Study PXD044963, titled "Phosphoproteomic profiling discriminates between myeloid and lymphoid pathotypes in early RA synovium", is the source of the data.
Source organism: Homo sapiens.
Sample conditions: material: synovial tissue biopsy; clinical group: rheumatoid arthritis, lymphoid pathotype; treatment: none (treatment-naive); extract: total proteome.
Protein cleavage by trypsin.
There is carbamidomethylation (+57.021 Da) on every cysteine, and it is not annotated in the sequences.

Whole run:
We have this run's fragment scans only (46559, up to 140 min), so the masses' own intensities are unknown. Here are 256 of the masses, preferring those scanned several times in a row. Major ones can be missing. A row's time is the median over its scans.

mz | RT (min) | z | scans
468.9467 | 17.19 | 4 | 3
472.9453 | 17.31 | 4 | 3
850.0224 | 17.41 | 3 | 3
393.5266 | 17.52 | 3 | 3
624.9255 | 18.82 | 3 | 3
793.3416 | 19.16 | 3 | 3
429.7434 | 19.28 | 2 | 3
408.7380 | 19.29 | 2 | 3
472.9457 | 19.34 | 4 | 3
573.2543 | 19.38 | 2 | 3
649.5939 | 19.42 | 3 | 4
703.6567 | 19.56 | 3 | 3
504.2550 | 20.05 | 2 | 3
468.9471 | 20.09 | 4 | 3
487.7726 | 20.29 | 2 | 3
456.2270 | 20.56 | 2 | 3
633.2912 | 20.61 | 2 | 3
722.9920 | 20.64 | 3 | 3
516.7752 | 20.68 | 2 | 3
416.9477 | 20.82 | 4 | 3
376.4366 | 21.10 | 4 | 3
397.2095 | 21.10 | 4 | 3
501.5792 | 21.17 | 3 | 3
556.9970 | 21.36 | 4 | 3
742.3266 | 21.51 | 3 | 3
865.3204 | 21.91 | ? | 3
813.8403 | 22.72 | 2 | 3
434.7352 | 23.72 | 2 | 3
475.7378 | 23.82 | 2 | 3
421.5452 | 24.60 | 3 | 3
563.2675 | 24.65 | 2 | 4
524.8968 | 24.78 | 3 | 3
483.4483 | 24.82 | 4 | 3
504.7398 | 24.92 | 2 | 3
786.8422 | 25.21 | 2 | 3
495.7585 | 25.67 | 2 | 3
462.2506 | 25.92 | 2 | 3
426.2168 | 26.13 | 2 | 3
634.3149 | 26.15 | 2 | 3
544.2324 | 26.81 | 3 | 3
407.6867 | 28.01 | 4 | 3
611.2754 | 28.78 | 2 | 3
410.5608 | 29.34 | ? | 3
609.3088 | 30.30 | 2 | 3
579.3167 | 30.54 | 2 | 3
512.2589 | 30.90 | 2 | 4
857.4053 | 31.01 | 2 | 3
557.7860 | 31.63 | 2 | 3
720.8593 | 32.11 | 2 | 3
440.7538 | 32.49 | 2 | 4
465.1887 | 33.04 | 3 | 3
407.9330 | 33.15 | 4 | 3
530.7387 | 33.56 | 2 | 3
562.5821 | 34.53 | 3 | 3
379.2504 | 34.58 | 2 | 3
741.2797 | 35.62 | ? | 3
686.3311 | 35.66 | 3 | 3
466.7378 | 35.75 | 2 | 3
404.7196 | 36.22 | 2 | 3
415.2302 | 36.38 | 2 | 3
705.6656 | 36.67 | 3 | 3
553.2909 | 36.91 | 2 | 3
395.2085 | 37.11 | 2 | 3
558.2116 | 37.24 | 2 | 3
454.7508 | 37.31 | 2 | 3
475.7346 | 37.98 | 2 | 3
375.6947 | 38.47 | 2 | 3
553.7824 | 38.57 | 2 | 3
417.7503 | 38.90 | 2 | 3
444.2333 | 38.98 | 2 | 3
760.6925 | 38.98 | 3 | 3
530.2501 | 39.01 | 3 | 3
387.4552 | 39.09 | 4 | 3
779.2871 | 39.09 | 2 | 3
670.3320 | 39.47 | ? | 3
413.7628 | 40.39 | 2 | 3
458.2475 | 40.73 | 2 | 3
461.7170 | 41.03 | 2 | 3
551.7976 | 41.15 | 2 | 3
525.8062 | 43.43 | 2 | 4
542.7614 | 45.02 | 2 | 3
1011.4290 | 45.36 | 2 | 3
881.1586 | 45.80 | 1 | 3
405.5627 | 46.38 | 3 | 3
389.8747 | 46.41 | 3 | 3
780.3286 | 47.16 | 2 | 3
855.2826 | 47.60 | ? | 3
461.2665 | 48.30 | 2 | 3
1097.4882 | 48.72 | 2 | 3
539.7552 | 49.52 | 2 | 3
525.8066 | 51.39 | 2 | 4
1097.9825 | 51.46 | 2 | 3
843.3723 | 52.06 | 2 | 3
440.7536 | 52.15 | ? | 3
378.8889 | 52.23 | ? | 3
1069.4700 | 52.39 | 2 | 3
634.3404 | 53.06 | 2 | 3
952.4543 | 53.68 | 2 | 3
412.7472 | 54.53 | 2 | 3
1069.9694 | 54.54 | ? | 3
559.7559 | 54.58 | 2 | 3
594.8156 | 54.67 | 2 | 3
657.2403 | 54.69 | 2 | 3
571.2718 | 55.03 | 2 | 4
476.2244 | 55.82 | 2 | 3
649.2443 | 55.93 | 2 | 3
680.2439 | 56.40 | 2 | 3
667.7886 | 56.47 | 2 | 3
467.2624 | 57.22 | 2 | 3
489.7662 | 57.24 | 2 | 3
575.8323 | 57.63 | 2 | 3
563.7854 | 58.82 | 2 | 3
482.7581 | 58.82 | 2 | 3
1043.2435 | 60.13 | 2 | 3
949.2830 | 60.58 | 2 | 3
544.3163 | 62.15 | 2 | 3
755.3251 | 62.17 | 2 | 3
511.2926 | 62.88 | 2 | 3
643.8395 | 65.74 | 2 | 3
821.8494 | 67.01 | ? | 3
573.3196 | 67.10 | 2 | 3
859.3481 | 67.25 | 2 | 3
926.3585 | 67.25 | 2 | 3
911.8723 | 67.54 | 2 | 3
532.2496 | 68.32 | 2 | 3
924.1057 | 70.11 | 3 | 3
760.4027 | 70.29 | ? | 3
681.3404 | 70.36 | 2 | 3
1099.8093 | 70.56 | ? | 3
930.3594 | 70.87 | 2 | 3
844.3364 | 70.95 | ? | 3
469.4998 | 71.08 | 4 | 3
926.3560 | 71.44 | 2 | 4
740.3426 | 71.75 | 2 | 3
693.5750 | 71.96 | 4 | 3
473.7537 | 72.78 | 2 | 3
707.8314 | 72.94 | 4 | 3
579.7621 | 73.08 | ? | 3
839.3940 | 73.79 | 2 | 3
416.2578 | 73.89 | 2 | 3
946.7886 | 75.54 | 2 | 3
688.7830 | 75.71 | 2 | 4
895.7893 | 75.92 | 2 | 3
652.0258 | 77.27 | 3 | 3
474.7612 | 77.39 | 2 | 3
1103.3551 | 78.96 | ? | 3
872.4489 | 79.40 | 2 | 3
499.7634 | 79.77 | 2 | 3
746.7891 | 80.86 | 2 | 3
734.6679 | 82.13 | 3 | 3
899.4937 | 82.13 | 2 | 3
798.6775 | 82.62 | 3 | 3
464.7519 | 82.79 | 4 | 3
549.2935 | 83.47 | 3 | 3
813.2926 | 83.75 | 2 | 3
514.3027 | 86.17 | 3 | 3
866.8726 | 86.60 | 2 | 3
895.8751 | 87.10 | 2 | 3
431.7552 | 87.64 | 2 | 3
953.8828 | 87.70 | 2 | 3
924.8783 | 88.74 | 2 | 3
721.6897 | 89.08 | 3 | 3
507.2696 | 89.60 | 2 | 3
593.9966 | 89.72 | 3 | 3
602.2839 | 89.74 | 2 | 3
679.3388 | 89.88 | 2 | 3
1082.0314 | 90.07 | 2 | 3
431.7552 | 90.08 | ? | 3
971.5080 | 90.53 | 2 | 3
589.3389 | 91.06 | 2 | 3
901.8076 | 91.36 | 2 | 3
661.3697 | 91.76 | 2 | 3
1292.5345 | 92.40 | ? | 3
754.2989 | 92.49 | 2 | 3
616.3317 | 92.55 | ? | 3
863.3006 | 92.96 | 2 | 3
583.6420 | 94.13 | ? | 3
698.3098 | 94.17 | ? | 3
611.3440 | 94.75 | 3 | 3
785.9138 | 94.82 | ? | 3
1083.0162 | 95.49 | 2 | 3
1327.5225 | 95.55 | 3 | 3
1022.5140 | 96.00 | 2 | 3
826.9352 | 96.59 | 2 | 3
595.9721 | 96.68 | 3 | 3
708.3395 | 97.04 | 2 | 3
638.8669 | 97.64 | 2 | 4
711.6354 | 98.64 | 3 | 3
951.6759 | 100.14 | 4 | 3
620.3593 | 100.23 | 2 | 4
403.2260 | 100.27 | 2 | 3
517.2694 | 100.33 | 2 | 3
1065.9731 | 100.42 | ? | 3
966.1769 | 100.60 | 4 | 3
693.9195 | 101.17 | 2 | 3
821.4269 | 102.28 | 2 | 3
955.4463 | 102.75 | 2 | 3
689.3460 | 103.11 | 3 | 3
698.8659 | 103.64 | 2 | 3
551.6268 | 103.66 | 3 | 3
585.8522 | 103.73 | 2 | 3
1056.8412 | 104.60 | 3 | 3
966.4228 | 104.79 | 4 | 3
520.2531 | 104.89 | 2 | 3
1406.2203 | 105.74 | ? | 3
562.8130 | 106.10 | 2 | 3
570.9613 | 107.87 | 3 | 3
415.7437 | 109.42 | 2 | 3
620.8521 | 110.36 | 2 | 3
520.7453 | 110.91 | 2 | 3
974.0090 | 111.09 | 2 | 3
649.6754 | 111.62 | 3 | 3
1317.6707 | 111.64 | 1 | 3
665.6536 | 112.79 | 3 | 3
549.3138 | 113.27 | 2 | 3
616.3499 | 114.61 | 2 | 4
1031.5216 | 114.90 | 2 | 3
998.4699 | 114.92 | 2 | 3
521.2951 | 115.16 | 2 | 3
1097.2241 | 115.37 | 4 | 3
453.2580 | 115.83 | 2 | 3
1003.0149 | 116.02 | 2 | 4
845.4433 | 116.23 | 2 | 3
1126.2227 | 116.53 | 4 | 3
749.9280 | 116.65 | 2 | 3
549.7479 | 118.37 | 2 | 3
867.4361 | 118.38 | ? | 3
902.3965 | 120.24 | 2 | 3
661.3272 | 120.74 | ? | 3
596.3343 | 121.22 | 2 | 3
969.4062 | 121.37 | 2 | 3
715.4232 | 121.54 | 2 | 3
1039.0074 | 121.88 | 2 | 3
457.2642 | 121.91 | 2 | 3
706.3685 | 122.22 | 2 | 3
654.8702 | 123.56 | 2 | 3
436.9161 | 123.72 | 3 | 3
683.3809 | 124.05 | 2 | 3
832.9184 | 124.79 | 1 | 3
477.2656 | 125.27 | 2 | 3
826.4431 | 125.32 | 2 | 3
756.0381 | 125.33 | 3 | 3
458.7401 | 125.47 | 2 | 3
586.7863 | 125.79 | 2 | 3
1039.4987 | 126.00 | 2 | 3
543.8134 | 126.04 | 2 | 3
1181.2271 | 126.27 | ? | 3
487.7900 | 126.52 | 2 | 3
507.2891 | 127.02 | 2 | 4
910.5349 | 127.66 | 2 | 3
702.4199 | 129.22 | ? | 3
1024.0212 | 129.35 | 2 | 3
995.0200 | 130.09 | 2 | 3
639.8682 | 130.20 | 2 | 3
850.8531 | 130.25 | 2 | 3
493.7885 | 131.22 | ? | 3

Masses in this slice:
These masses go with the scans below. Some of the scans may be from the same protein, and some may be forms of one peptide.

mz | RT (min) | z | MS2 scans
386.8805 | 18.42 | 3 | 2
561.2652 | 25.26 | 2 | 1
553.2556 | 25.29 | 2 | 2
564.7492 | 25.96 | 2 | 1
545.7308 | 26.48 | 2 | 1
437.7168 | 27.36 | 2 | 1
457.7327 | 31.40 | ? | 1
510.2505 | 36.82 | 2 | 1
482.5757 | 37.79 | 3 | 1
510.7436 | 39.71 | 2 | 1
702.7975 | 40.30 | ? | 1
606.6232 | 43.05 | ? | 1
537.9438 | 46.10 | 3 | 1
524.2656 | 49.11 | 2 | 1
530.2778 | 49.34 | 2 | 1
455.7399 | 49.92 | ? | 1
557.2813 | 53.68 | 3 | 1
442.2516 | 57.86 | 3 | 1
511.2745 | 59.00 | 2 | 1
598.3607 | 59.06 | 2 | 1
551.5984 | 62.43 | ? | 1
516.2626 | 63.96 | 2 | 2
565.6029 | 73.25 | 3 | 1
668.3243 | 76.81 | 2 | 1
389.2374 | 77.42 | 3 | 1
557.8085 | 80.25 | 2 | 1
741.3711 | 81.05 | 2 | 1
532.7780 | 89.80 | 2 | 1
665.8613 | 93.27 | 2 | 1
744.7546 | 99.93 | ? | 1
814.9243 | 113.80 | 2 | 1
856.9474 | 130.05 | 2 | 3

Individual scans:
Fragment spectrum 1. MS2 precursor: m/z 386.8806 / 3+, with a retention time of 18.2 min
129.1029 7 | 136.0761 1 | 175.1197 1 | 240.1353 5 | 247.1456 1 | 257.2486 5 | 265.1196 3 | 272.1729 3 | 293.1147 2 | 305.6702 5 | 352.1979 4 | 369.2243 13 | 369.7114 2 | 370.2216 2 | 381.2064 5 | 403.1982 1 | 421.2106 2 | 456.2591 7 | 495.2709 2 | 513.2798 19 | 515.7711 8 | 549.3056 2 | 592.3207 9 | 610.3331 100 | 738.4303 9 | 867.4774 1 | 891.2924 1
Top hit: KYEKPGSPPR
Match confidence: confident
Protein: Fibronectin (FN1, P02751)
Peak assignments: immonium Y 136.0761, y1 175.1197, YE-CO internal 265.1196, y2 272.1729, YE internal 293.1147, y6^2 305.6702, b6^2 352.1979, y3 369.2243, precursor-NH3^3 381.2064, b3-H2O 403.1982, b3 421.2106, y4 456.2591, y5-H2O 495.2709, y5 513.2798, y9^2 515.7711, b4 549.3056, y6-H2O 592.3207, y6 610.3331, y7 738.4303, y8 867.4774

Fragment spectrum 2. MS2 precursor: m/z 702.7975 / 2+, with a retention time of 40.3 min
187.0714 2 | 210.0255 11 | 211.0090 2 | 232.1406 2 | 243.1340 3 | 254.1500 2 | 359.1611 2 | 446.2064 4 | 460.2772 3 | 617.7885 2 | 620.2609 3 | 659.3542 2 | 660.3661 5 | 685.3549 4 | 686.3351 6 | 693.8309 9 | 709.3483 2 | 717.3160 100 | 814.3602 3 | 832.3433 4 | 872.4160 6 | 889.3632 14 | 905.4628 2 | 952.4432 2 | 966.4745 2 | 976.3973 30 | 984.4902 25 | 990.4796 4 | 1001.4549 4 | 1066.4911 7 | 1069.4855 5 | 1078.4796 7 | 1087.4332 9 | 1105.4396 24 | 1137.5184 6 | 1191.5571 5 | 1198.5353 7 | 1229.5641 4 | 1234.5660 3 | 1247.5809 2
Top hit: EGIESGDPGTDDGR
Match confidence: confident
Protein: Aspartyl/asparaginyl beta-hydroxylase (ASPH, Q12797)
Peak assignments: b2 187.0714, y2 232.1406, IE internal 243.1340, y7^2 359.1611, y6 620.2609, y7 717.3160, y8 832.3433, y9 889.3632, y10 976.3973, y11-H2O 1087.4332, y11 1105.4396

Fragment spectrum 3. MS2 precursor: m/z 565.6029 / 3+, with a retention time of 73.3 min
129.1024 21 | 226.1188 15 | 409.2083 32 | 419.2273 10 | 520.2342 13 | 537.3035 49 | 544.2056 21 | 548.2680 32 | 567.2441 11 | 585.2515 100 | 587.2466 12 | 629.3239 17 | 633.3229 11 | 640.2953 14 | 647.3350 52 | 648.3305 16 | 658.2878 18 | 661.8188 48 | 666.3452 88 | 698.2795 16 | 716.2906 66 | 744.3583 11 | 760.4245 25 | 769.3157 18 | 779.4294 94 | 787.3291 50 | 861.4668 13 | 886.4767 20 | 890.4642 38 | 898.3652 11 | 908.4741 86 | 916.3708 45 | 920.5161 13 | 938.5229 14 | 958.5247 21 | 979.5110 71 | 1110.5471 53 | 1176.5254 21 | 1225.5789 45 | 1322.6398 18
Top hit: [Acetyl]-SDKPDMAEIEKFDK
Match confidence: confident
Protein: Thymosin beta-4 (TMSB4X, P62328)
Peak assignments: y1-H2O 129.1024, y3 409.2083, y4 537.3035, PDMAE internal 544.2056, b5-H2O 567.2441, b5 585.2515, y5-H2O 648.3305, y11^2 661.8188, y5 666.3452, b6-H2O 698.2795, b6 716.2906, b7-H2O 769.3157, y6 779.4294, b7 787.3291, y7-H2O 890.4642, b8-H2O 898.3652, y7 908.4741, b8 916.3708, y8 979.5110, y9 1110.5471, y10 1225.5789, y11 1322.6398

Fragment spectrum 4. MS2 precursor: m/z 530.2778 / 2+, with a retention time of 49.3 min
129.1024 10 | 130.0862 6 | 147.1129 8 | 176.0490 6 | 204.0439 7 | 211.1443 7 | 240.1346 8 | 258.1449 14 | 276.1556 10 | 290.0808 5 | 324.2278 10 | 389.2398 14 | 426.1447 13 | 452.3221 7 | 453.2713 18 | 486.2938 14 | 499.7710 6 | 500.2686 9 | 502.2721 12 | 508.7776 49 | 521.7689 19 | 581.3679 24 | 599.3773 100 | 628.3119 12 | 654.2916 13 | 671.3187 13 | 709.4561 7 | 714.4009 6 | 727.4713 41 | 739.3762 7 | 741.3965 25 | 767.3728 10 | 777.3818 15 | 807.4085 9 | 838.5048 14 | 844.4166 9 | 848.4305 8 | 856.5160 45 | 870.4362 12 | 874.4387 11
Top hit: [Carbamyl]-CELPKLEK
Match confidence: probable
Protein: Kinesin-1 heavy chain (KIF5B, P33176) (or a close relative)
Peak assignments: y1-H2O 129.1024, y1-NH3 130.0862, y1 147.1129, a1 176.0490, b1 204.0439, y2-H2O 258.1449, y2 276.1556, y3 389.2398, LPKL internal 452.3221, precursor-NH3^2 521.7689, b5-NH3 654.2916, b5 671.3187, y6-H2O 709.4561, y6 727.4713, b6-NH3 767.3728, y7-H2O 838.5048, y7 856.5160

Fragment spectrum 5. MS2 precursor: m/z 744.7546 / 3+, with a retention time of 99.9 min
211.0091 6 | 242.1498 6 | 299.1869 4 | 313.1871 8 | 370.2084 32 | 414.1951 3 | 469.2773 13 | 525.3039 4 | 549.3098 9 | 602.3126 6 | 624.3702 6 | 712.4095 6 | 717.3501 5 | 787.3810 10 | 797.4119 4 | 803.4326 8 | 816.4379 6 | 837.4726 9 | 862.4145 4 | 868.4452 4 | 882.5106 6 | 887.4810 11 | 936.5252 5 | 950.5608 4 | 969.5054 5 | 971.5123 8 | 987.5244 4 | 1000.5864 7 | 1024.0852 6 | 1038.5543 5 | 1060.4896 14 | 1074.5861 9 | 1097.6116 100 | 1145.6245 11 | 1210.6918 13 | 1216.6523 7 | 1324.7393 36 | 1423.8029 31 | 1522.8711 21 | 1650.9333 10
Top hit: GQPSVLQVVNLPIVERPVCK
Match confidence: probable
Protein: Prothrombin (F2, P00734)
Peak assignments: LQ internal 242.1498, VVN internal 313.1871, PSVLQ internal 525.3039, y9^2 549.3098, PSVLQV internal 624.3702, y12^2 712.4095, y15^2 882.5106, y7 887.4810, y18^2 1024.0852, y9 1097.6116, y10 1210.6918, y11 1324.7393, y12 1423.8029, y13 1522.8711, y14 1650.9333

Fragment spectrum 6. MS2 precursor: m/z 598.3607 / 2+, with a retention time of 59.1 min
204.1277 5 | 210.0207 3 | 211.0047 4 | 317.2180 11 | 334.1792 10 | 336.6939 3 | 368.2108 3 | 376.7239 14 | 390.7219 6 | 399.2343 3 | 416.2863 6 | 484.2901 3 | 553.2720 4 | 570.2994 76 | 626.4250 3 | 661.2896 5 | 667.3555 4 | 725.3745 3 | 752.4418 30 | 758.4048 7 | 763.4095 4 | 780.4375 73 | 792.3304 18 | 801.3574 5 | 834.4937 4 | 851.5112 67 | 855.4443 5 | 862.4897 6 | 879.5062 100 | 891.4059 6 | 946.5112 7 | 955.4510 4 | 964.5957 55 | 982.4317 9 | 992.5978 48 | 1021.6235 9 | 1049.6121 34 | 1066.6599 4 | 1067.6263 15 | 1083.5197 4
Top hit: RLEGNPIVLGK
Match confidence: confident
Protein: Mimecan (OGN, P20774)
Peak assignments: y3 317.2180, b6^2 334.1792, b7^2 390.7219, b3 399.2343, y4 416.2863, b5-NH3 553.2720, b5 570.2994, y6 626.4250, b6 667.3555, a7 752.4418, b7-NH3 763.4095, b7 780.4375, a8 851.5112, b8 879.5062, a9 964.5957, b9 992.5978, b10 1049.6121

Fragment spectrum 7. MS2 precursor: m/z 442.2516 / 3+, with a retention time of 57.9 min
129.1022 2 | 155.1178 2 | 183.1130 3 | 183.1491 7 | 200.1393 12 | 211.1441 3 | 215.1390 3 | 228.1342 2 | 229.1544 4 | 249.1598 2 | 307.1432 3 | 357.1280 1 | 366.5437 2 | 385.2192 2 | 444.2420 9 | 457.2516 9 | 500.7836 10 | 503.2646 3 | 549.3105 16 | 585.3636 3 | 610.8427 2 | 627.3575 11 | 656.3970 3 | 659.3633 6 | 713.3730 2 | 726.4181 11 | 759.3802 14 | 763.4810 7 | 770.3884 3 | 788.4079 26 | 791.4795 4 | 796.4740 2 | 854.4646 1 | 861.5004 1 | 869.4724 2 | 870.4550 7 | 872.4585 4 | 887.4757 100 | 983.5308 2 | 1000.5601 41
Top hit: NLPIVERPVCK
Match confidence: probable
Could also be: NLPLVERPVCK (unlikely)
The sequence fits with Ile and with Leu.
Protein: Prothrombin (F2, P00734)
Peak assignments, assuming the first: y1-H2O 129.1022, LP-CO internal 183.1491, a2 200.1393, LP internal 211.1441, b2 228.1342, y2 307.1432, y9^3 366.5437, VER internal 385.2192, y7^2 444.2420, y8^2 500.7836, y4 503.2646, y9^2 549.3105, y5 659.3633, y6 788.4079, y7-H2O 869.4724, y7-NH3 870.4550, y7 887.4757, y8-NH3 983.5308, y8 1000.5601

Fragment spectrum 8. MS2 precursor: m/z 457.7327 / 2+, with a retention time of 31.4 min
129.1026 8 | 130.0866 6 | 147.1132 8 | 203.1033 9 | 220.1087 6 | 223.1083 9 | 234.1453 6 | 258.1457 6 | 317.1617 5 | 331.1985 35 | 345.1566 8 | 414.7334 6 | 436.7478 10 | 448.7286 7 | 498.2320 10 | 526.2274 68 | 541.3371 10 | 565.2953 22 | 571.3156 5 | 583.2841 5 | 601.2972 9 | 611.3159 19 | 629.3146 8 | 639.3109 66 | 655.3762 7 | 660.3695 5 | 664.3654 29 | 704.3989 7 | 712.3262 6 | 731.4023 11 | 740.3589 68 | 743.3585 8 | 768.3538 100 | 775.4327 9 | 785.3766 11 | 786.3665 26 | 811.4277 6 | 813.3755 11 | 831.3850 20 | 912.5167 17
Top hit: [Gln->pyro-Glu]-QREELEK
Match confidence: probable
Protein: Disabled homolog 1 (DAB1, O75553) (or a close relative)
Peak assignments: y1-H2O 129.1026, y1-NH3 130.0866, y1 147.1132, y2-H2O 258.1457, precursor-H2O^2 448.7286, a4 498.2320, b4 526.2274, a5 611.3159, y5-H2O 629.3146, b5 639.3109, a6 740.3589, b6 768.3538

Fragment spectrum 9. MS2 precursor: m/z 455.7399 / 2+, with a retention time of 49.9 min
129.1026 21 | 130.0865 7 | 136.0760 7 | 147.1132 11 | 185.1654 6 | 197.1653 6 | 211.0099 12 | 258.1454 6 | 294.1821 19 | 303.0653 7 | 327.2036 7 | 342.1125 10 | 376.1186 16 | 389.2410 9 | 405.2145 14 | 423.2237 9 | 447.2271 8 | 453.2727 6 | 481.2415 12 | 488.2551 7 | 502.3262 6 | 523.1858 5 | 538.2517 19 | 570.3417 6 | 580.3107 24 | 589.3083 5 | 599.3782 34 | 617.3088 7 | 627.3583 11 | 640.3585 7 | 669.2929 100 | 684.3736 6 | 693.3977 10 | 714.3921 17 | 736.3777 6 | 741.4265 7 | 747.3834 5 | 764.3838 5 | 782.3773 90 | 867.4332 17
Top hit: KIMDEFK
Match confidence: confident
Protein: Vigilin (HDLBP, Q00341)
Peak assignments: y1-H2O 129.1026, y1-NH3 130.0865, y1 147.1132, y2 294.1821, MDE internal 376.1186, y3-H2O 405.2145, y3 423.2237, precursor-NH3^2 447.2271, b4 488.2551, MDEF internal 523.1858, y4 538.2517, y5 669.2929, y6 782.3773

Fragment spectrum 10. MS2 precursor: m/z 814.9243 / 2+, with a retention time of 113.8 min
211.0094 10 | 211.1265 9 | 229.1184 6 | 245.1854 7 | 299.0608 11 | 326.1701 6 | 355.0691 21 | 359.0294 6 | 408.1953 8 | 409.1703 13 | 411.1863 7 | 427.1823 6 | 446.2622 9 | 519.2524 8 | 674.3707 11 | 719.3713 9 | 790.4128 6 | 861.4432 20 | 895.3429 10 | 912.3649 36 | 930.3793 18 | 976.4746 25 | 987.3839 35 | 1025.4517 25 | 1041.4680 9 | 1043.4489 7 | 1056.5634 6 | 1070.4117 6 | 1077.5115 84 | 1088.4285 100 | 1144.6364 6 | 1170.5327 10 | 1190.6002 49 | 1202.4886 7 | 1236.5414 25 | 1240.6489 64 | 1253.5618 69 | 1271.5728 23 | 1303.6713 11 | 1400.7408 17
Top hit: IDLPAENSNSETIII
Match confidence: likely
Protein: Vigilin (HDLBP, Q00341), if the peptide is right
Peak assignments: b2 229.1184, y2 245.1854, DLP internal 326.1701, b10 1041.4680, b11 1170.5327, y11 1190.6002, b12-H2O 1253.5618, b12 1271.5728, y13 1400.7408

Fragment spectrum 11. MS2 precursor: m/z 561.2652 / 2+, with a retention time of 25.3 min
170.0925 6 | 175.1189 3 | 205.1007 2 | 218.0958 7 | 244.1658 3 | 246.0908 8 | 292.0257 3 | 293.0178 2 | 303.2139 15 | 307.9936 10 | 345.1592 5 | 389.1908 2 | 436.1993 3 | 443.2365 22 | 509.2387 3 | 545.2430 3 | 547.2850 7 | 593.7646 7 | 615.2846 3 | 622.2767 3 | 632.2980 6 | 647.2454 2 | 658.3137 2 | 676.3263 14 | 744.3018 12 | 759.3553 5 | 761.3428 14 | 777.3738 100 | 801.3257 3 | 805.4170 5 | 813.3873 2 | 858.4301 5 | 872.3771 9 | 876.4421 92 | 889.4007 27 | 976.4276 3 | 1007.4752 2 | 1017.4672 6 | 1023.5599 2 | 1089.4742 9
Top hit: NMVTEEDKR
Match confidence: confident
Protein: Eukaryotic initiation factor 4A-I (EIF4A1, P60842)
Peak assignments: y1 175.1189, a2 218.0958, b2 246.0908, y2 303.2139, b3 345.1592, y6^2 389.1908, y4 547.2850, y5-H2O 658.3137, y5 676.3263, y6 777.3738, y7-H2O 858.4301, y7 876.4421, y8 1007.4752

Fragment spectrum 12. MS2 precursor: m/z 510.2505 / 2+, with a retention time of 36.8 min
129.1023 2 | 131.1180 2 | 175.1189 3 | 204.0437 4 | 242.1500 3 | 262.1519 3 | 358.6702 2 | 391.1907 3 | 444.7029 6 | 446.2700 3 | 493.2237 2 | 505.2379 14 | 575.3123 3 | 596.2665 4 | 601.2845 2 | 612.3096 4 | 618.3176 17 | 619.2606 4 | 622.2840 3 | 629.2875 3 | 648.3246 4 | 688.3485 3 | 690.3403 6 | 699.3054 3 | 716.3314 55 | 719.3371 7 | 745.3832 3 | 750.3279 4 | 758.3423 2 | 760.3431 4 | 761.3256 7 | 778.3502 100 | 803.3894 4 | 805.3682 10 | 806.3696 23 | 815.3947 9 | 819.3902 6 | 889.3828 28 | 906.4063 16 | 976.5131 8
Top hit: LQCLNESR
Match confidence: confident
Protein: PITH domain-containing protein 1 (PITHD1, Q9GZP4)
Peak assignments: y1 175.1189, b2 242.1500, y2 262.1519, y3 391.1907, y7-H2O^2 444.7029, y4 505.2379, y5-NH3 601.2845, y5 618.3176, b6 758.3423, y6-H2O 760.3431, y6-NH3 761.3256, y6 778.3502, y7-NH3 889.3828, y7 906.4063

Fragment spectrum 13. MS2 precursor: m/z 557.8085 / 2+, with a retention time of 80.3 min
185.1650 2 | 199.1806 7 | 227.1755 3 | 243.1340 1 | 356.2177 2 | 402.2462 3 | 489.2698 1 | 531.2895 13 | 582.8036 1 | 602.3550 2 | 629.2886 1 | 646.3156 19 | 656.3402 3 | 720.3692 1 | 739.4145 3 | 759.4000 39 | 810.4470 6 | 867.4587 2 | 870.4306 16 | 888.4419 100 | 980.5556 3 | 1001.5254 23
Top hit: LLELDENLR
Match confidence: confident
Protein: Bisphosphoglycerate mutase (BPGM, P07738)
Peak assignments: a2 199.1806, b2 227.1755, LE internal 243.1340, b3 356.2177, y3 402.2462, y4 531.2895, y5-NH3 629.2886, y5 646.3156, y6 759.4000, y7-H2O 870.4306, y7 888.4419, y8 1001.5254

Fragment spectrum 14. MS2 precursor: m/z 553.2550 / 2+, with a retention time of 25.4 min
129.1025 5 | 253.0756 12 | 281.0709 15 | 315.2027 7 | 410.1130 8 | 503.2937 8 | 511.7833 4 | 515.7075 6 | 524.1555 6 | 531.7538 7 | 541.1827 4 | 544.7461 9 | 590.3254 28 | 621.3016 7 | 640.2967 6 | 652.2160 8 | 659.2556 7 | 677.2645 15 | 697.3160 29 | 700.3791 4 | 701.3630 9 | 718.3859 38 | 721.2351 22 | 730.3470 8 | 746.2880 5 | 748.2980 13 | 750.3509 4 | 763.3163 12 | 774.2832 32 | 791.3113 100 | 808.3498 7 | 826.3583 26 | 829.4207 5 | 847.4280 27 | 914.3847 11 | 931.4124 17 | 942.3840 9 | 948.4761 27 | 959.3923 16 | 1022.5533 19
Top hit: no peptide assigned

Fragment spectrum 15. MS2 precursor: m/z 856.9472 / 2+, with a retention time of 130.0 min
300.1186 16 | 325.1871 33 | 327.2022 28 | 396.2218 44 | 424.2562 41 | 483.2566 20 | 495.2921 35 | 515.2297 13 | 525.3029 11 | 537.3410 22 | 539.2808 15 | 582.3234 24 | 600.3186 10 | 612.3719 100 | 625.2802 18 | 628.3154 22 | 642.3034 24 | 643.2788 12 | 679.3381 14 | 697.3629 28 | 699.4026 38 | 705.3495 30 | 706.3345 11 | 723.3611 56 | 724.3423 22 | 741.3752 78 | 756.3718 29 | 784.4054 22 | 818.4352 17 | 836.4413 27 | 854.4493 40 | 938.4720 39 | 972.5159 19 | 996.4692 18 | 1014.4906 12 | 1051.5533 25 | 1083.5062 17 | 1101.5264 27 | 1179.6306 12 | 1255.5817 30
Top hit: DTTPLNVLCSPGIQVV
Match confidence: probable
Protein: Collagen alpha-1(VI) chain (COL6A1, P12109)
Peak assignments: b3-H2O 300.1186, PLN internal 325.1871, y3-H2O 327.2022, PGIQ internal 396.2218, PLNV internal 424.2562, PGIQV internal 495.2921, PLNVL internal 537.3410, y6 612.3719, b6-NH3 625.2802, b6 642.3034, y7 699.4026, b7-H2O 723.3611, b7-NH3 724.3423, b7 741.3752, b8-H2O 836.4413, b8 854.4493, y9 972.5159, b9-H2O 996.4692, b9 1014.4906, b10-H2O 1083.5062, b10 1101.5264, b12 1255.5817

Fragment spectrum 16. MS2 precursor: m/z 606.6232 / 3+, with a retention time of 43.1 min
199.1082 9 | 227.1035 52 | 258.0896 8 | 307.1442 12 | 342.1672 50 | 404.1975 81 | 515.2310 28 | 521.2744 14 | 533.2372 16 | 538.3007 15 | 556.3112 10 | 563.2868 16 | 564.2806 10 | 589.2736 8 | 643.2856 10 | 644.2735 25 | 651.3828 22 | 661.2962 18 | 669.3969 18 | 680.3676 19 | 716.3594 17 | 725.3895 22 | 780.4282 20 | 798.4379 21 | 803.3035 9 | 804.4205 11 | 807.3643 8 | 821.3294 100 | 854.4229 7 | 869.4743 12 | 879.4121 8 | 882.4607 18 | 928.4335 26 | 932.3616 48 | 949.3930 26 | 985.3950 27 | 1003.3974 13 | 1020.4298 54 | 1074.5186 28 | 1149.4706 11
Top hit: EKVAQLEAQCQEPCK
Match confidence: confident
Protein: Fibrinogen gamma chain (FGG, P02679)
Peak assignments: EP-CO internal 199.1082, EP internal 227.1035, PC internal 258.0896, y2 307.1442, y3 404.1975, y4-H2O 515.2310, y4 533.2372, b5-H2O 538.3007, b5 556.3112, y5-H2O 643.2856, y5-NH3 644.2735, b6-H2O 651.3828, y5 661.2962, b6 669.3969, b7-H2O 780.4282, b7 798.4379, y6 821.3294, b8 869.4743, y7-NH3 932.3616, y7 949.3930, y8-NH3 1003.3974, y8 1020.4298, y9 1149.4706

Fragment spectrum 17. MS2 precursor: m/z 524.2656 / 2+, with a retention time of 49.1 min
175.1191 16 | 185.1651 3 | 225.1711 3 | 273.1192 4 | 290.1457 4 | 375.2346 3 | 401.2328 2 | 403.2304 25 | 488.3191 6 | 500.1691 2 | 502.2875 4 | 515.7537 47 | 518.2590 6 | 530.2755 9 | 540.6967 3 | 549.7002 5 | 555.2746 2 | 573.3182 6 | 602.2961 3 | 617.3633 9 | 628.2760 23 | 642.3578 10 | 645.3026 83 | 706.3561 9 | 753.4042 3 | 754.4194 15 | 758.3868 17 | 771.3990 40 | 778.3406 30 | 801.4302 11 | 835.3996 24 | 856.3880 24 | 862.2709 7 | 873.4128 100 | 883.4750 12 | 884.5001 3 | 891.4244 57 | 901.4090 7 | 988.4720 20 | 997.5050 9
Top hit: RLMEDLDR
Match confidence: confident
Protein: Protein S100-A6 (S100A6, P06703)
Peak assignments: y1 175.1191, y2-NH3 273.1192, y2 290.1457, b3 401.2328, y3 403.2304, precursor-NH3^2 515.7537, y4 518.2590, b4 530.2755, b5-NH3 628.2760, b5 645.3026, b6 758.3868, y6 778.3406, b7-NH3 856.3880, b7 873.4128, y7 891.4244

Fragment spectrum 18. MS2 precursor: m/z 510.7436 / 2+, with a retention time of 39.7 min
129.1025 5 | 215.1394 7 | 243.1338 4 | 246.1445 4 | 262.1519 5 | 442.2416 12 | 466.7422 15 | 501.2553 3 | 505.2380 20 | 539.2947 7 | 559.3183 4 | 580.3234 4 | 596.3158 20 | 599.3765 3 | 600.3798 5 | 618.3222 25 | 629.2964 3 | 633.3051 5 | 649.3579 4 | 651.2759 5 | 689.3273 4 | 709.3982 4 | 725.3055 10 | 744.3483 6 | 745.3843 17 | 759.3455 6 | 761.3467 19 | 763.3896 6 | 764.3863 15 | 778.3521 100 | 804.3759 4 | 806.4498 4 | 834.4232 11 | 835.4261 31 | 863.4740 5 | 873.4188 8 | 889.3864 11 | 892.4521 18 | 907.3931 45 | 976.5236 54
Against scan 12, the neutral mass is about 0.99 Da heavier. Shared peaks include that scan's y2, y4, y5 and y6. Moved by the same mass: scan 12's b2 to 243.1338, y7 to 907.3931.
Top hit: LQ[Deamidated]CLNESR
Match confidence: confident
Protein: PITH domain-containing protein 1 (PITHD1, Q9GZP4)
Peak assignments: a2 215.1394, b2 243.1338, y2 262.1519, y4 505.2380, y5 618.3222, y6 778.3521, y7-H2O 889.3864, y7 907.3931

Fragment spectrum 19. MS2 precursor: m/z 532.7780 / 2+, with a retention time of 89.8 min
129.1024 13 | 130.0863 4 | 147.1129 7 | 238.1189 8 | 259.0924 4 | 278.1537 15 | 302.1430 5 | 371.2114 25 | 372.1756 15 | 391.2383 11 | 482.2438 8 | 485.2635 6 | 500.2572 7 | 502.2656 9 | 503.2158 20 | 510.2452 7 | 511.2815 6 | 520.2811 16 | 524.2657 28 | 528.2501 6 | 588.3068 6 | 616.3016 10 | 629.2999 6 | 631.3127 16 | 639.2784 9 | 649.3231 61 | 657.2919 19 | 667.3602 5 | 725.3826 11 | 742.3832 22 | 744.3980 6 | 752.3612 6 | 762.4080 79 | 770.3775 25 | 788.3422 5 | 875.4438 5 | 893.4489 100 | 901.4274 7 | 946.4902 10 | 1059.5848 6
Top hit: [Carbamyl]-KMLEEIMK
Match confidence: probable
Protein: Fibrinogen gamma chain (FGG, P02679)
Peak assignments: y1-H2O 129.1024, y1-NH3 130.0863, y1 147.1129, EE internal 259.0924, y2 278.1537, LEE internal 372.1756, y3 391.2383, LEEI internal 485.2635, y4-H2O 502.2656, MLEE internal 503.2158, y4 520.2811, precursor-NH3^2 524.2657, b4-NH3 528.2501, y5-H2O 631.3127, y5 649.3231, b5-NH3 657.2919, y6-H2O 744.3980, y6 762.4080, b6-NH3 770.3775, y7-H2O 875.4438, y7 893.4489

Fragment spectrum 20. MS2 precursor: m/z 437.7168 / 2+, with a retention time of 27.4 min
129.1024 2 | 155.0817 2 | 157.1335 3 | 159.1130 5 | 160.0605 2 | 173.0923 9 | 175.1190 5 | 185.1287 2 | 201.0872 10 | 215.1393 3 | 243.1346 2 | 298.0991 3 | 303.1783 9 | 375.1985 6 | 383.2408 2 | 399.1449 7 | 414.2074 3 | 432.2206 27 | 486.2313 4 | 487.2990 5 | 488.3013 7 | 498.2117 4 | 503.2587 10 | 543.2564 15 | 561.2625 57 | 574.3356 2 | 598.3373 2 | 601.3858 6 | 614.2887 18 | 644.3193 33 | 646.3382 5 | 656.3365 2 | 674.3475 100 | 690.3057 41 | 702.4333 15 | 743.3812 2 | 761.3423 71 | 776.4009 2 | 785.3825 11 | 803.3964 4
Top hit: AELQ[Deamidated]EGAR
Match confidence: confident
Protein: Apolipoprotein A-I (APOA1, P02647)
Peak assignments: a2 173.0923, y1 175.1190, b2 201.0872, EL-CO internal 215.1393, EL internal 243.1346, y3 303.1783, y4-H2O 414.2074, y4 432.2206, y5-H2O 543.2564, y5 561.2625, y6-H2O 656.3365, y6 674.3475, y7-H2O 785.3825, y7 803.3964

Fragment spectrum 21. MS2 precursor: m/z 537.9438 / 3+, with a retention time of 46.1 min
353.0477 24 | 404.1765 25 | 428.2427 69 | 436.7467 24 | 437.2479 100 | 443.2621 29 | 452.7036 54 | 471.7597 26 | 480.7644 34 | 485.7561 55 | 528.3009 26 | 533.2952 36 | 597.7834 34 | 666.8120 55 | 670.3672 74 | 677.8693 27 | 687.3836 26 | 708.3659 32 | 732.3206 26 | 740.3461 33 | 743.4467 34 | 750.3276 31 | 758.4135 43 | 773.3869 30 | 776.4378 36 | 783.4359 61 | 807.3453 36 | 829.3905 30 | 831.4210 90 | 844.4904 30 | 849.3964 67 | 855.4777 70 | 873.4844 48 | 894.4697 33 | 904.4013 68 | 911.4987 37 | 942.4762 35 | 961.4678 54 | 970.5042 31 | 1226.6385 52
Top hit: PCKDTVQIHDITGK
Match confidence: confident
Protein: Fibrinogen gamma chain (FGG, P02679)
Peak assignments: y5 533.2952, b10^2 597.7834, y12^2 677.8693, y7 783.4359, b7 829.3905, y8-NH3 894.4697, y8 911.4987, b8 942.4762, y11 1226.6385

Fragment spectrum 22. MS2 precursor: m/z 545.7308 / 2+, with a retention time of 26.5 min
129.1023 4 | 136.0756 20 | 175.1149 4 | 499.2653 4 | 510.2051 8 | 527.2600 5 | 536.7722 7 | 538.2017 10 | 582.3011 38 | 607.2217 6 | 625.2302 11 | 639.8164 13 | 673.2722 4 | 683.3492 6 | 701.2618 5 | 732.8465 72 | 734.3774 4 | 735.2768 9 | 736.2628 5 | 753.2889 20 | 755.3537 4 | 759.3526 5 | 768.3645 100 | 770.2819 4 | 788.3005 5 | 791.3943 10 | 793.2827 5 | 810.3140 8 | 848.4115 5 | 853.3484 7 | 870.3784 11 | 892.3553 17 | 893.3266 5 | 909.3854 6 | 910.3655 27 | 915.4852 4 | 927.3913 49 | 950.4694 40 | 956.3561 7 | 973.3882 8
Top hit: YGDNNHSQGV
Match confidence: confident
Protein: Tenascin (TNC, P24821)
Peak assignments: immonium Y 136.0756, y5 527.2600, a6 673.2722, b6 701.2618, y7 755.3537, b7-H2O 770.2819, b7 788.3005, y8-NH3 853.3484, y8 870.3784, y9-H2O 909.3854, y9-NH3 910.3655, y9 927.3913, b9-NH3 956.3561, b9 973.3882

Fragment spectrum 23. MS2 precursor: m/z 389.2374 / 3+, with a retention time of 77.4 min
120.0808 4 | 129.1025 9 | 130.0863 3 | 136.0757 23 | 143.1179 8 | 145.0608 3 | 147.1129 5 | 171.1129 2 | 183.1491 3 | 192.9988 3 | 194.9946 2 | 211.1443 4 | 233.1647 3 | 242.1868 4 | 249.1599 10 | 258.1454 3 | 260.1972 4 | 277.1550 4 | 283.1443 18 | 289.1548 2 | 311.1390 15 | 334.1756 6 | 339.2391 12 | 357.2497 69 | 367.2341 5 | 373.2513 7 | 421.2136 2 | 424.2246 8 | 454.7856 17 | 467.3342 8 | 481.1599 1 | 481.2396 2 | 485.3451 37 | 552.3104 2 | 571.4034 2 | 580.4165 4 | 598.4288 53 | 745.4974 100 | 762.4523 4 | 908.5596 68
Top hit: SGLYFIKPLK
Match confidence: confident
Protein: Fibrinogen gamma chain (FGG, P02679)
Peak assignments: immonium F 120.0808, y1-H2O 129.1025, y1-NH3 130.0863, immonium Y 136.0757, GL-CO internal 143.1179, b2 145.0608, y1 147.1129, GL internal 171.1129, PL-CO internal 183.1491, PL internal 211.1443, y2-H2O 242.1868, LY-CO internal 249.1599, b3 258.1454, y2 260.1972, LY internal 277.1550, YF-CO internal 283.1443, YF internal 311.1390, GLY internal 334.1756, y3-H2O 339.2391, y3 357.2497, y6^2 373.2513, LYF internal 424.2246, y7^2 454.7856, y4-H2O 467.3342, y4 485.3451, y5 598.4288, y6 745.4974, y7 908.5596

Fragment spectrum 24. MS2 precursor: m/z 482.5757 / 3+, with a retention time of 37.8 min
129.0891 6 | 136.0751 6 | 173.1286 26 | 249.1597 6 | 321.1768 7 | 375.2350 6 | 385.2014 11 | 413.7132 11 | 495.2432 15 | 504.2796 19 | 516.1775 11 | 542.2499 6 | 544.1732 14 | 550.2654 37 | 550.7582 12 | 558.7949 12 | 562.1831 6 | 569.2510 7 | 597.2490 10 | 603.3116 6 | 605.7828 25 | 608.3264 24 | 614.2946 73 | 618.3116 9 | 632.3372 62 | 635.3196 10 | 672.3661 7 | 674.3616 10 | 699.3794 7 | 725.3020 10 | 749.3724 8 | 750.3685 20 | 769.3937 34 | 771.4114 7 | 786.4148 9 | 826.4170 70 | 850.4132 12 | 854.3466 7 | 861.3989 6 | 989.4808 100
Top hit: SIQQYGHQEVTR
Match confidence: confident
Protein: Fibronectin (FN1, P02751)
Peak assignments: immonium Y 136.0751, a2 173.1286, y3 375.2350, y6^2 385.2014, y7^2 413.7132, y8^2 495.2432, y4 504.2796, y9-H2O^2 550.2654, y9-NH3^2 550.7582, y10-H2O^2 614.2946, y5 632.3372, y6 769.3937, y7 826.4170, y8 989.4808

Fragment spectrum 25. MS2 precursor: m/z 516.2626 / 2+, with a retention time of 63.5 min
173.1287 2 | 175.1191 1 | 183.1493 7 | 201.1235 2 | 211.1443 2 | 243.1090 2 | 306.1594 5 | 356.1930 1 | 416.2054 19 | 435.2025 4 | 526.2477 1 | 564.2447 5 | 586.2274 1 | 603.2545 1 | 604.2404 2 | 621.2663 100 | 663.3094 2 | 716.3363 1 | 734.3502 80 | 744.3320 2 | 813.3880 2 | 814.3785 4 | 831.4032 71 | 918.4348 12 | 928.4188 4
Top hit: LSPLGEEMR
Match confidence: confident
Protein: Apolipoprotein A-I (APOA1, P02647)
Peak assignments: a2 173.1287, y1 175.1191, PL-CO internal 183.1493, b2 201.1235, PL internal 211.1443, y2 306.1594, y7^2 416.2054, y3 435.2025, PLGEE internal 526.2477, y4 564.2447, y5-H2O 603.2545, y5-NH3 604.2404, y5 621.2663, y6-H2O 716.3363, y6 734.3502, y7-H2O 813.3880, y7-NH3 814.3785, y7 831.4032, y8 918.4348

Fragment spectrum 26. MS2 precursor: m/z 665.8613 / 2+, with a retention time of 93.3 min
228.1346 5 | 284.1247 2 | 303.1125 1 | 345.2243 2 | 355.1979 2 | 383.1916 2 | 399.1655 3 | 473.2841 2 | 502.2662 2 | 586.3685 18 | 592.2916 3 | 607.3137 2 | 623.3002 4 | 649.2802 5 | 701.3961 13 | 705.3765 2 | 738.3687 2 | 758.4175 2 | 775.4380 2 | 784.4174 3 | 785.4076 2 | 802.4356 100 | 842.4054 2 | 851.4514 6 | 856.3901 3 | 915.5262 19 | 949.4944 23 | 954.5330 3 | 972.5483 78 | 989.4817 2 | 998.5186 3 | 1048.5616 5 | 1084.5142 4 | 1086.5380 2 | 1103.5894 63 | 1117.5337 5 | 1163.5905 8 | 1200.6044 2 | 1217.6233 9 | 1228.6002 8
Top hit: LNMGITDLQGLR
Match confidence: confident
Protein: Complement C4-A (C4A, P0C0L4) (or a close relative)
Peak assignments: b2 228.1346, NMG internal 303.1125, y3 345.2243, b4-NH3 399.1655, y4 473.2841, y5 586.3685, y6 701.3961, y7 802.4356, y8 915.5262, y9-H2O 954.5330, y9 972.5483, y10 1103.5894, y11-NH3 1200.6044, y11 1217.6233

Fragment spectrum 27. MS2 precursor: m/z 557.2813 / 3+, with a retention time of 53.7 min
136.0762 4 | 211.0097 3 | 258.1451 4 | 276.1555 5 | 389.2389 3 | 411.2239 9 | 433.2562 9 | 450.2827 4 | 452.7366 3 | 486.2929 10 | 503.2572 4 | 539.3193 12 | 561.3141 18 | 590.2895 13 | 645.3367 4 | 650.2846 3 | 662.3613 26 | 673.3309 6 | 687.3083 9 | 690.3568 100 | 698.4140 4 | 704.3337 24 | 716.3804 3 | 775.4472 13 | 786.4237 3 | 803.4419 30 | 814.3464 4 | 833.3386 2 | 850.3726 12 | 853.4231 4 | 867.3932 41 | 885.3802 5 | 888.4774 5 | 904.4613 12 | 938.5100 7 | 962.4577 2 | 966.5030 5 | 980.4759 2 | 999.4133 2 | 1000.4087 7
Top hit: RYLQEIYNSNNQK
Match confidence: confident
Protein: Fibrinogen gamma chain (FGG, P02679)
Peak assignments: immonium Y 136.0762, y2-NH3 258.1451, b3 433.2562, y4 503.2572, b4 561.3141, y5 590.2895, a5 662.3613, b5-NH3 673.3309, y6-NH3 687.3083, b5 690.3568, y6 704.3337, a6 775.4472, b6 803.4419, y7-NH3 850.3726, y7 867.3932, a7 938.5100, b7 966.5030, y8 980.4759

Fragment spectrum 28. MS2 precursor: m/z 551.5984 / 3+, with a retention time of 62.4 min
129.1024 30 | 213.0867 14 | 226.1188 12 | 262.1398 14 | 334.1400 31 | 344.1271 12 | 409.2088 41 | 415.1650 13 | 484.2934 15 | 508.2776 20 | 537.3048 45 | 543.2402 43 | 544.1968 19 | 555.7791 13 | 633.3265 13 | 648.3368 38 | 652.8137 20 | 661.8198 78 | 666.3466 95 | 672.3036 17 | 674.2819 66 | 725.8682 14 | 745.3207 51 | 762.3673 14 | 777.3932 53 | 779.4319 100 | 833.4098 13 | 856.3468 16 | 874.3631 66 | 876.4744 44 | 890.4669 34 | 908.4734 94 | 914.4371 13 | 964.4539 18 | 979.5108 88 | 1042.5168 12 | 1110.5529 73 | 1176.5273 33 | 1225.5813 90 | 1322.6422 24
Relative to scan 3, this peptide measures about 42.01 Da lighter. The peaks in common include scan 3's y5, y6, y7, y8, y9, y10, y11 and y11^2. Shifted by that mass: scan 3's b5 to 543.2402, b6 to 674.2819, b7 to 745.3207, b8 to 874.3631.
Top hit: SDKPDMAEIEKFDK
Match confidence: confident
Protein: Thymosin beta-4 (TMSB4X, P62328)
Peak assignments: y1-H2O 129.1024, PD internal 213.0867, y2 262.1398, PDM internal 344.1271, y3 409.2088, PDMA internal 415.1650, y4 537.3048, b5 543.2402, y9^2 555.7791, y5-H2O 648.3368, y11-H2O^2 652.8137, y11^2 661.8198, y5 666.3466, b6 674.2819, y12^2 725.8682, b7 745.3207, y6 779.4319, b8-H2O 856.3468, b8 874.3631, y7-H2O 890.4669, y7 908.4734, y8 979.5108, y9 1110.5529, y10 1225.5813, y11 1322.6422

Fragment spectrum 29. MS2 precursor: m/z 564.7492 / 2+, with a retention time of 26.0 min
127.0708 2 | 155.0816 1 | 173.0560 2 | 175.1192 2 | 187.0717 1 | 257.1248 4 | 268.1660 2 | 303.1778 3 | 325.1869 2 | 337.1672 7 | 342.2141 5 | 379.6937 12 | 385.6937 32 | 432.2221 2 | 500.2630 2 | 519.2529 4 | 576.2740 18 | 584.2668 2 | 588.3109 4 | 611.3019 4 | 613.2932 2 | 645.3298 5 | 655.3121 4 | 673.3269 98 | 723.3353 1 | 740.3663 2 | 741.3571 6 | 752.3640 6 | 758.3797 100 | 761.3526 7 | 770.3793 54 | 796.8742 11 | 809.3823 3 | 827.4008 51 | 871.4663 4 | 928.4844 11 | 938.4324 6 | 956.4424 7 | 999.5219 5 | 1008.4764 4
Top hit: GDEGPPGSEGAR
Match confidence: confident
Protein: Collagen alpha-1(VI) chain (COL6A1, P12109)
Peak assignments: GP internal 155.0816, b2 173.0560, y1 175.1192, EG internal 187.0717, y3 303.1778, y7^2 337.1672, y8^2 385.6937, y4 432.2221, y5 519.2529, y6 576.2740, y7-H2O 655.3121, y7 673.3269, y8-H2O 752.3640, y8 770.3793, y9 827.4008, y10-H2O 938.4324, y10 956.4424

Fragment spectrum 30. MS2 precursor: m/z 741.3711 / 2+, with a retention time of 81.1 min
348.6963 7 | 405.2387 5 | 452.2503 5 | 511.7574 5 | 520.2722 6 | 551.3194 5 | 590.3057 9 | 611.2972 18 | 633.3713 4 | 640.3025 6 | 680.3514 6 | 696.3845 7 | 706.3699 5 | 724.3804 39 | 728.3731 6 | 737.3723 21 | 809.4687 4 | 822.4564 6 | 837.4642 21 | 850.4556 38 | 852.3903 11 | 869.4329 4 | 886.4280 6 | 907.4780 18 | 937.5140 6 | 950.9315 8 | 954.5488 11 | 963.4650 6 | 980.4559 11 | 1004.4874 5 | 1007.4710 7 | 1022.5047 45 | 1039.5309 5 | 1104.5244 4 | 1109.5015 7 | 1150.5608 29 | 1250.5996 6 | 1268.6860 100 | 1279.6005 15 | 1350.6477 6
Top hit: AVGPHQFLGDQEAI
Match confidence: confident
Protein: Bisphosphoglycerate mutase (BPGM, P07738)
Peak assignments: b10^2 511.7574, b6 590.3057, b12^2 640.3025, PHQFLG internal 680.3514, b7 737.3723, a8 822.4564, b8 850.4556, b9 907.4780, b10-H2O 1004.4874, b10 1022.5047, b11 1150.5608, b12 1279.6005, b13 1350.6477

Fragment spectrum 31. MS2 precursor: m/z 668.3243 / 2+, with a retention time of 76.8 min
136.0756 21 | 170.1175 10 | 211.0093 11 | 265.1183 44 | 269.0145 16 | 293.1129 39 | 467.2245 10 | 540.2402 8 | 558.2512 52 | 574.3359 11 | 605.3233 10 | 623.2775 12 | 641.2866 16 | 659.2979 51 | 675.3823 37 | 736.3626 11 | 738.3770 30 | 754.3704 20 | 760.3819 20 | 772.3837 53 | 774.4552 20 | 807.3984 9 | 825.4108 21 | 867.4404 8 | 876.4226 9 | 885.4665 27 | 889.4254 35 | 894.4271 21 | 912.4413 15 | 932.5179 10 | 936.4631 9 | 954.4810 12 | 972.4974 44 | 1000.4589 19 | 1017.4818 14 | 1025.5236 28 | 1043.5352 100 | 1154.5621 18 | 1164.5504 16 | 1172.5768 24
Top hit: YEASILTHDSSI
Match confidence: confident
Protein: Fibrinogen gamma chain (FGG, P02679)
Peak assignments: immonium Y 136.0756, a2 265.1183, b2 293.1129, LTHD internal 467.2245, y5-H2O 540.2402, y5 558.2512, y6-H2O 641.2866, y6 659.2979, y7-H2O 754.3704, b7-H2O 760.3819, y7 772.3837, y8 885.4665, y9-H2O 954.4810, y9 972.4974, y10-H2O 1025.5236, y10 1043.5352, y11-H2O 1154.5621, y11 1172.5768

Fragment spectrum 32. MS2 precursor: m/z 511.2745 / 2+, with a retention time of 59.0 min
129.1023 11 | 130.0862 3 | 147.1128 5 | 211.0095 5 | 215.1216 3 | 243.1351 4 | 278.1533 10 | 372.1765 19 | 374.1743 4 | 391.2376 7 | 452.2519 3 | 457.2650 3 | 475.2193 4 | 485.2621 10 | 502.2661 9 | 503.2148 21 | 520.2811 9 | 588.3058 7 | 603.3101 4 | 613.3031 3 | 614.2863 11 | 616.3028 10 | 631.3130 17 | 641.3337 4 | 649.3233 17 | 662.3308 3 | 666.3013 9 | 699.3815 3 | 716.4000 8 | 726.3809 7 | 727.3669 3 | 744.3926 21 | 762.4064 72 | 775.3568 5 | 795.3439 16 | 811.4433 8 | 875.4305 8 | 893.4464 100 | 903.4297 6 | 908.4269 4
Compared with scan 19, this peptide measures about 43.01 Da lighter. Recurring here: scan 19's y1, y2, y3, y4, y5, y6 and y7.
Top hit: KMLEEIMK
Match confidence: confident
Protein: Fibrinogen gamma chain (FGG, P02679)
Peak assignments: y1-H2O 129.1023, y1-NH3 130.0862, y1 147.1128, LE internal 243.1351, y2 278.1533, LEE internal 372.1765, MLE internal 374.1743, y3 391.2376, LEEI internal 485.2621, b4 502.2661, MLEE internal 503.2148, y4 520.2811, b5-H2O 613.3031, b5-NH3 614.2863, b5 631.3130, y5 649.3233, a6 716.4000, b6-H2O 726.3809, b6-NH3 727.3669, b6 744.3926, y6 762.4064, b7 875.4305, y7 893.4464

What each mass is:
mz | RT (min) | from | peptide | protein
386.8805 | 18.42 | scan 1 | KYEKPGSPPR | FN1
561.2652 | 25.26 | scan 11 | NMVTEEDKR | EIF4A1
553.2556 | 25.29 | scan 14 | unassigned | -
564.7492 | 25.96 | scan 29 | GDEGPPGSEGAR | COL6A1
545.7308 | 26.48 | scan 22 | YGDNNHSQGV | TNC
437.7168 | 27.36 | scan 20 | AELQ[Deamidated]EGAR | APOA1
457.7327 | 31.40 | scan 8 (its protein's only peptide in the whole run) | [Gln->pyro-Glu]-QREELEK | DAB1 (or a close relative) (rests on one peptide)
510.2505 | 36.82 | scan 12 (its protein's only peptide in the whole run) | LQCLNESR | PITHD1 (rests on one peptide)
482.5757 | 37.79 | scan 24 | SIQQYGHQEVTR | FN1
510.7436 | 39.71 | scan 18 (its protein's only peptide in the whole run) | LQ[Deamidated]CLNESR | PITHD1 (rests on one peptide)
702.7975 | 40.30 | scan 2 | EGIESGDPGTDDGR | ASPH
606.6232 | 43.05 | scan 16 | EKVAQLEAQCQEPCK | FGG
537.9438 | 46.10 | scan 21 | PCKDTVQIHDITGK | FGG
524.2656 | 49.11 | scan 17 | RLMEDLDR | S100A6
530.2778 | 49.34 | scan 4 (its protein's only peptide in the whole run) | [Carbamyl]-CELPKLEK | KIF5B (or a close relative) (rests on one peptide)
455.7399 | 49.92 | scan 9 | KIMDEFK | HDLBP
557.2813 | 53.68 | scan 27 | RYLQEIYNSNNQK | FGG
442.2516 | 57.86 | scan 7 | NLPIVERPVCK | F2
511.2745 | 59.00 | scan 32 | KMLEEIMK | FGG
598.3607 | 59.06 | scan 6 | RLEGNPIVLGK | OGN
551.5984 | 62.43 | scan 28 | SDKPDMAEIEKFDK | TMSB4X
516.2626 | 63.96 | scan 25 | LSPLGEEMR | APOA1
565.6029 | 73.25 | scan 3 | [Acetyl]-SDKPDMAEIEKFDK | TMSB4X
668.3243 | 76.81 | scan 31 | YEASILTHDSSI | FGG
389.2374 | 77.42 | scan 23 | SGLYFIKPLK | FGG
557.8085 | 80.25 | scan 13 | LLELDENLR | BPGM
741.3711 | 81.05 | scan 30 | AVGPHQFLGDQEAI | BPGM
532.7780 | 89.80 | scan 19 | [Carbamyl]-KMLEEIMK | FGG
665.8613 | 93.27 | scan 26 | LNMGITDLQGLR | C4A (or a close relative)
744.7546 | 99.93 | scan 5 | GQPSVLQVVNLPIVERPVCK | F2
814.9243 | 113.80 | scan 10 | IDLPAENSNSETIII (uncertain) | HDLBP, if the peptide is right
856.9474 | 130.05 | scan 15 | DTTPLNVLCSPGIQVV | COL6A1

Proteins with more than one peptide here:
- Scans 1 and 24: 2 peptides of Fibronectin (FN1, P02751). These scans cover residues 683-694 and 2027-2036 of its 2477 residues.
- Scans 5 and 7: 2 peptides of Prothrombin (F2, P00734). These scans cover residues 518-537 of its 622 residues.
- Scans 13 and 30: 2 peptides of Bisphosphoglycerate mutase (BPGM, P07738). These scans cover residues 219-241 of its 259 residues.
- Scans 15 and 29: 2 peptides of Collagen alpha-1(VI) chain (COL6A1, P12109). These scans cover residues 479-490 and 737-752 of its 1028 residues.
- Scans 16, 19, 21, 23, 27, 31 and 32: 6 peptides of Fibrinogen gamma chain (FGG, P02679). These scans cover residues 114-146, 152-177 and 190-199 of its 453 residues.
- Scans 20 and 25: 2 peptides of Apolipoprotein A-I (APOA1, P02647). These scans cover residues 148-155 and 165-173 of its 267 residues.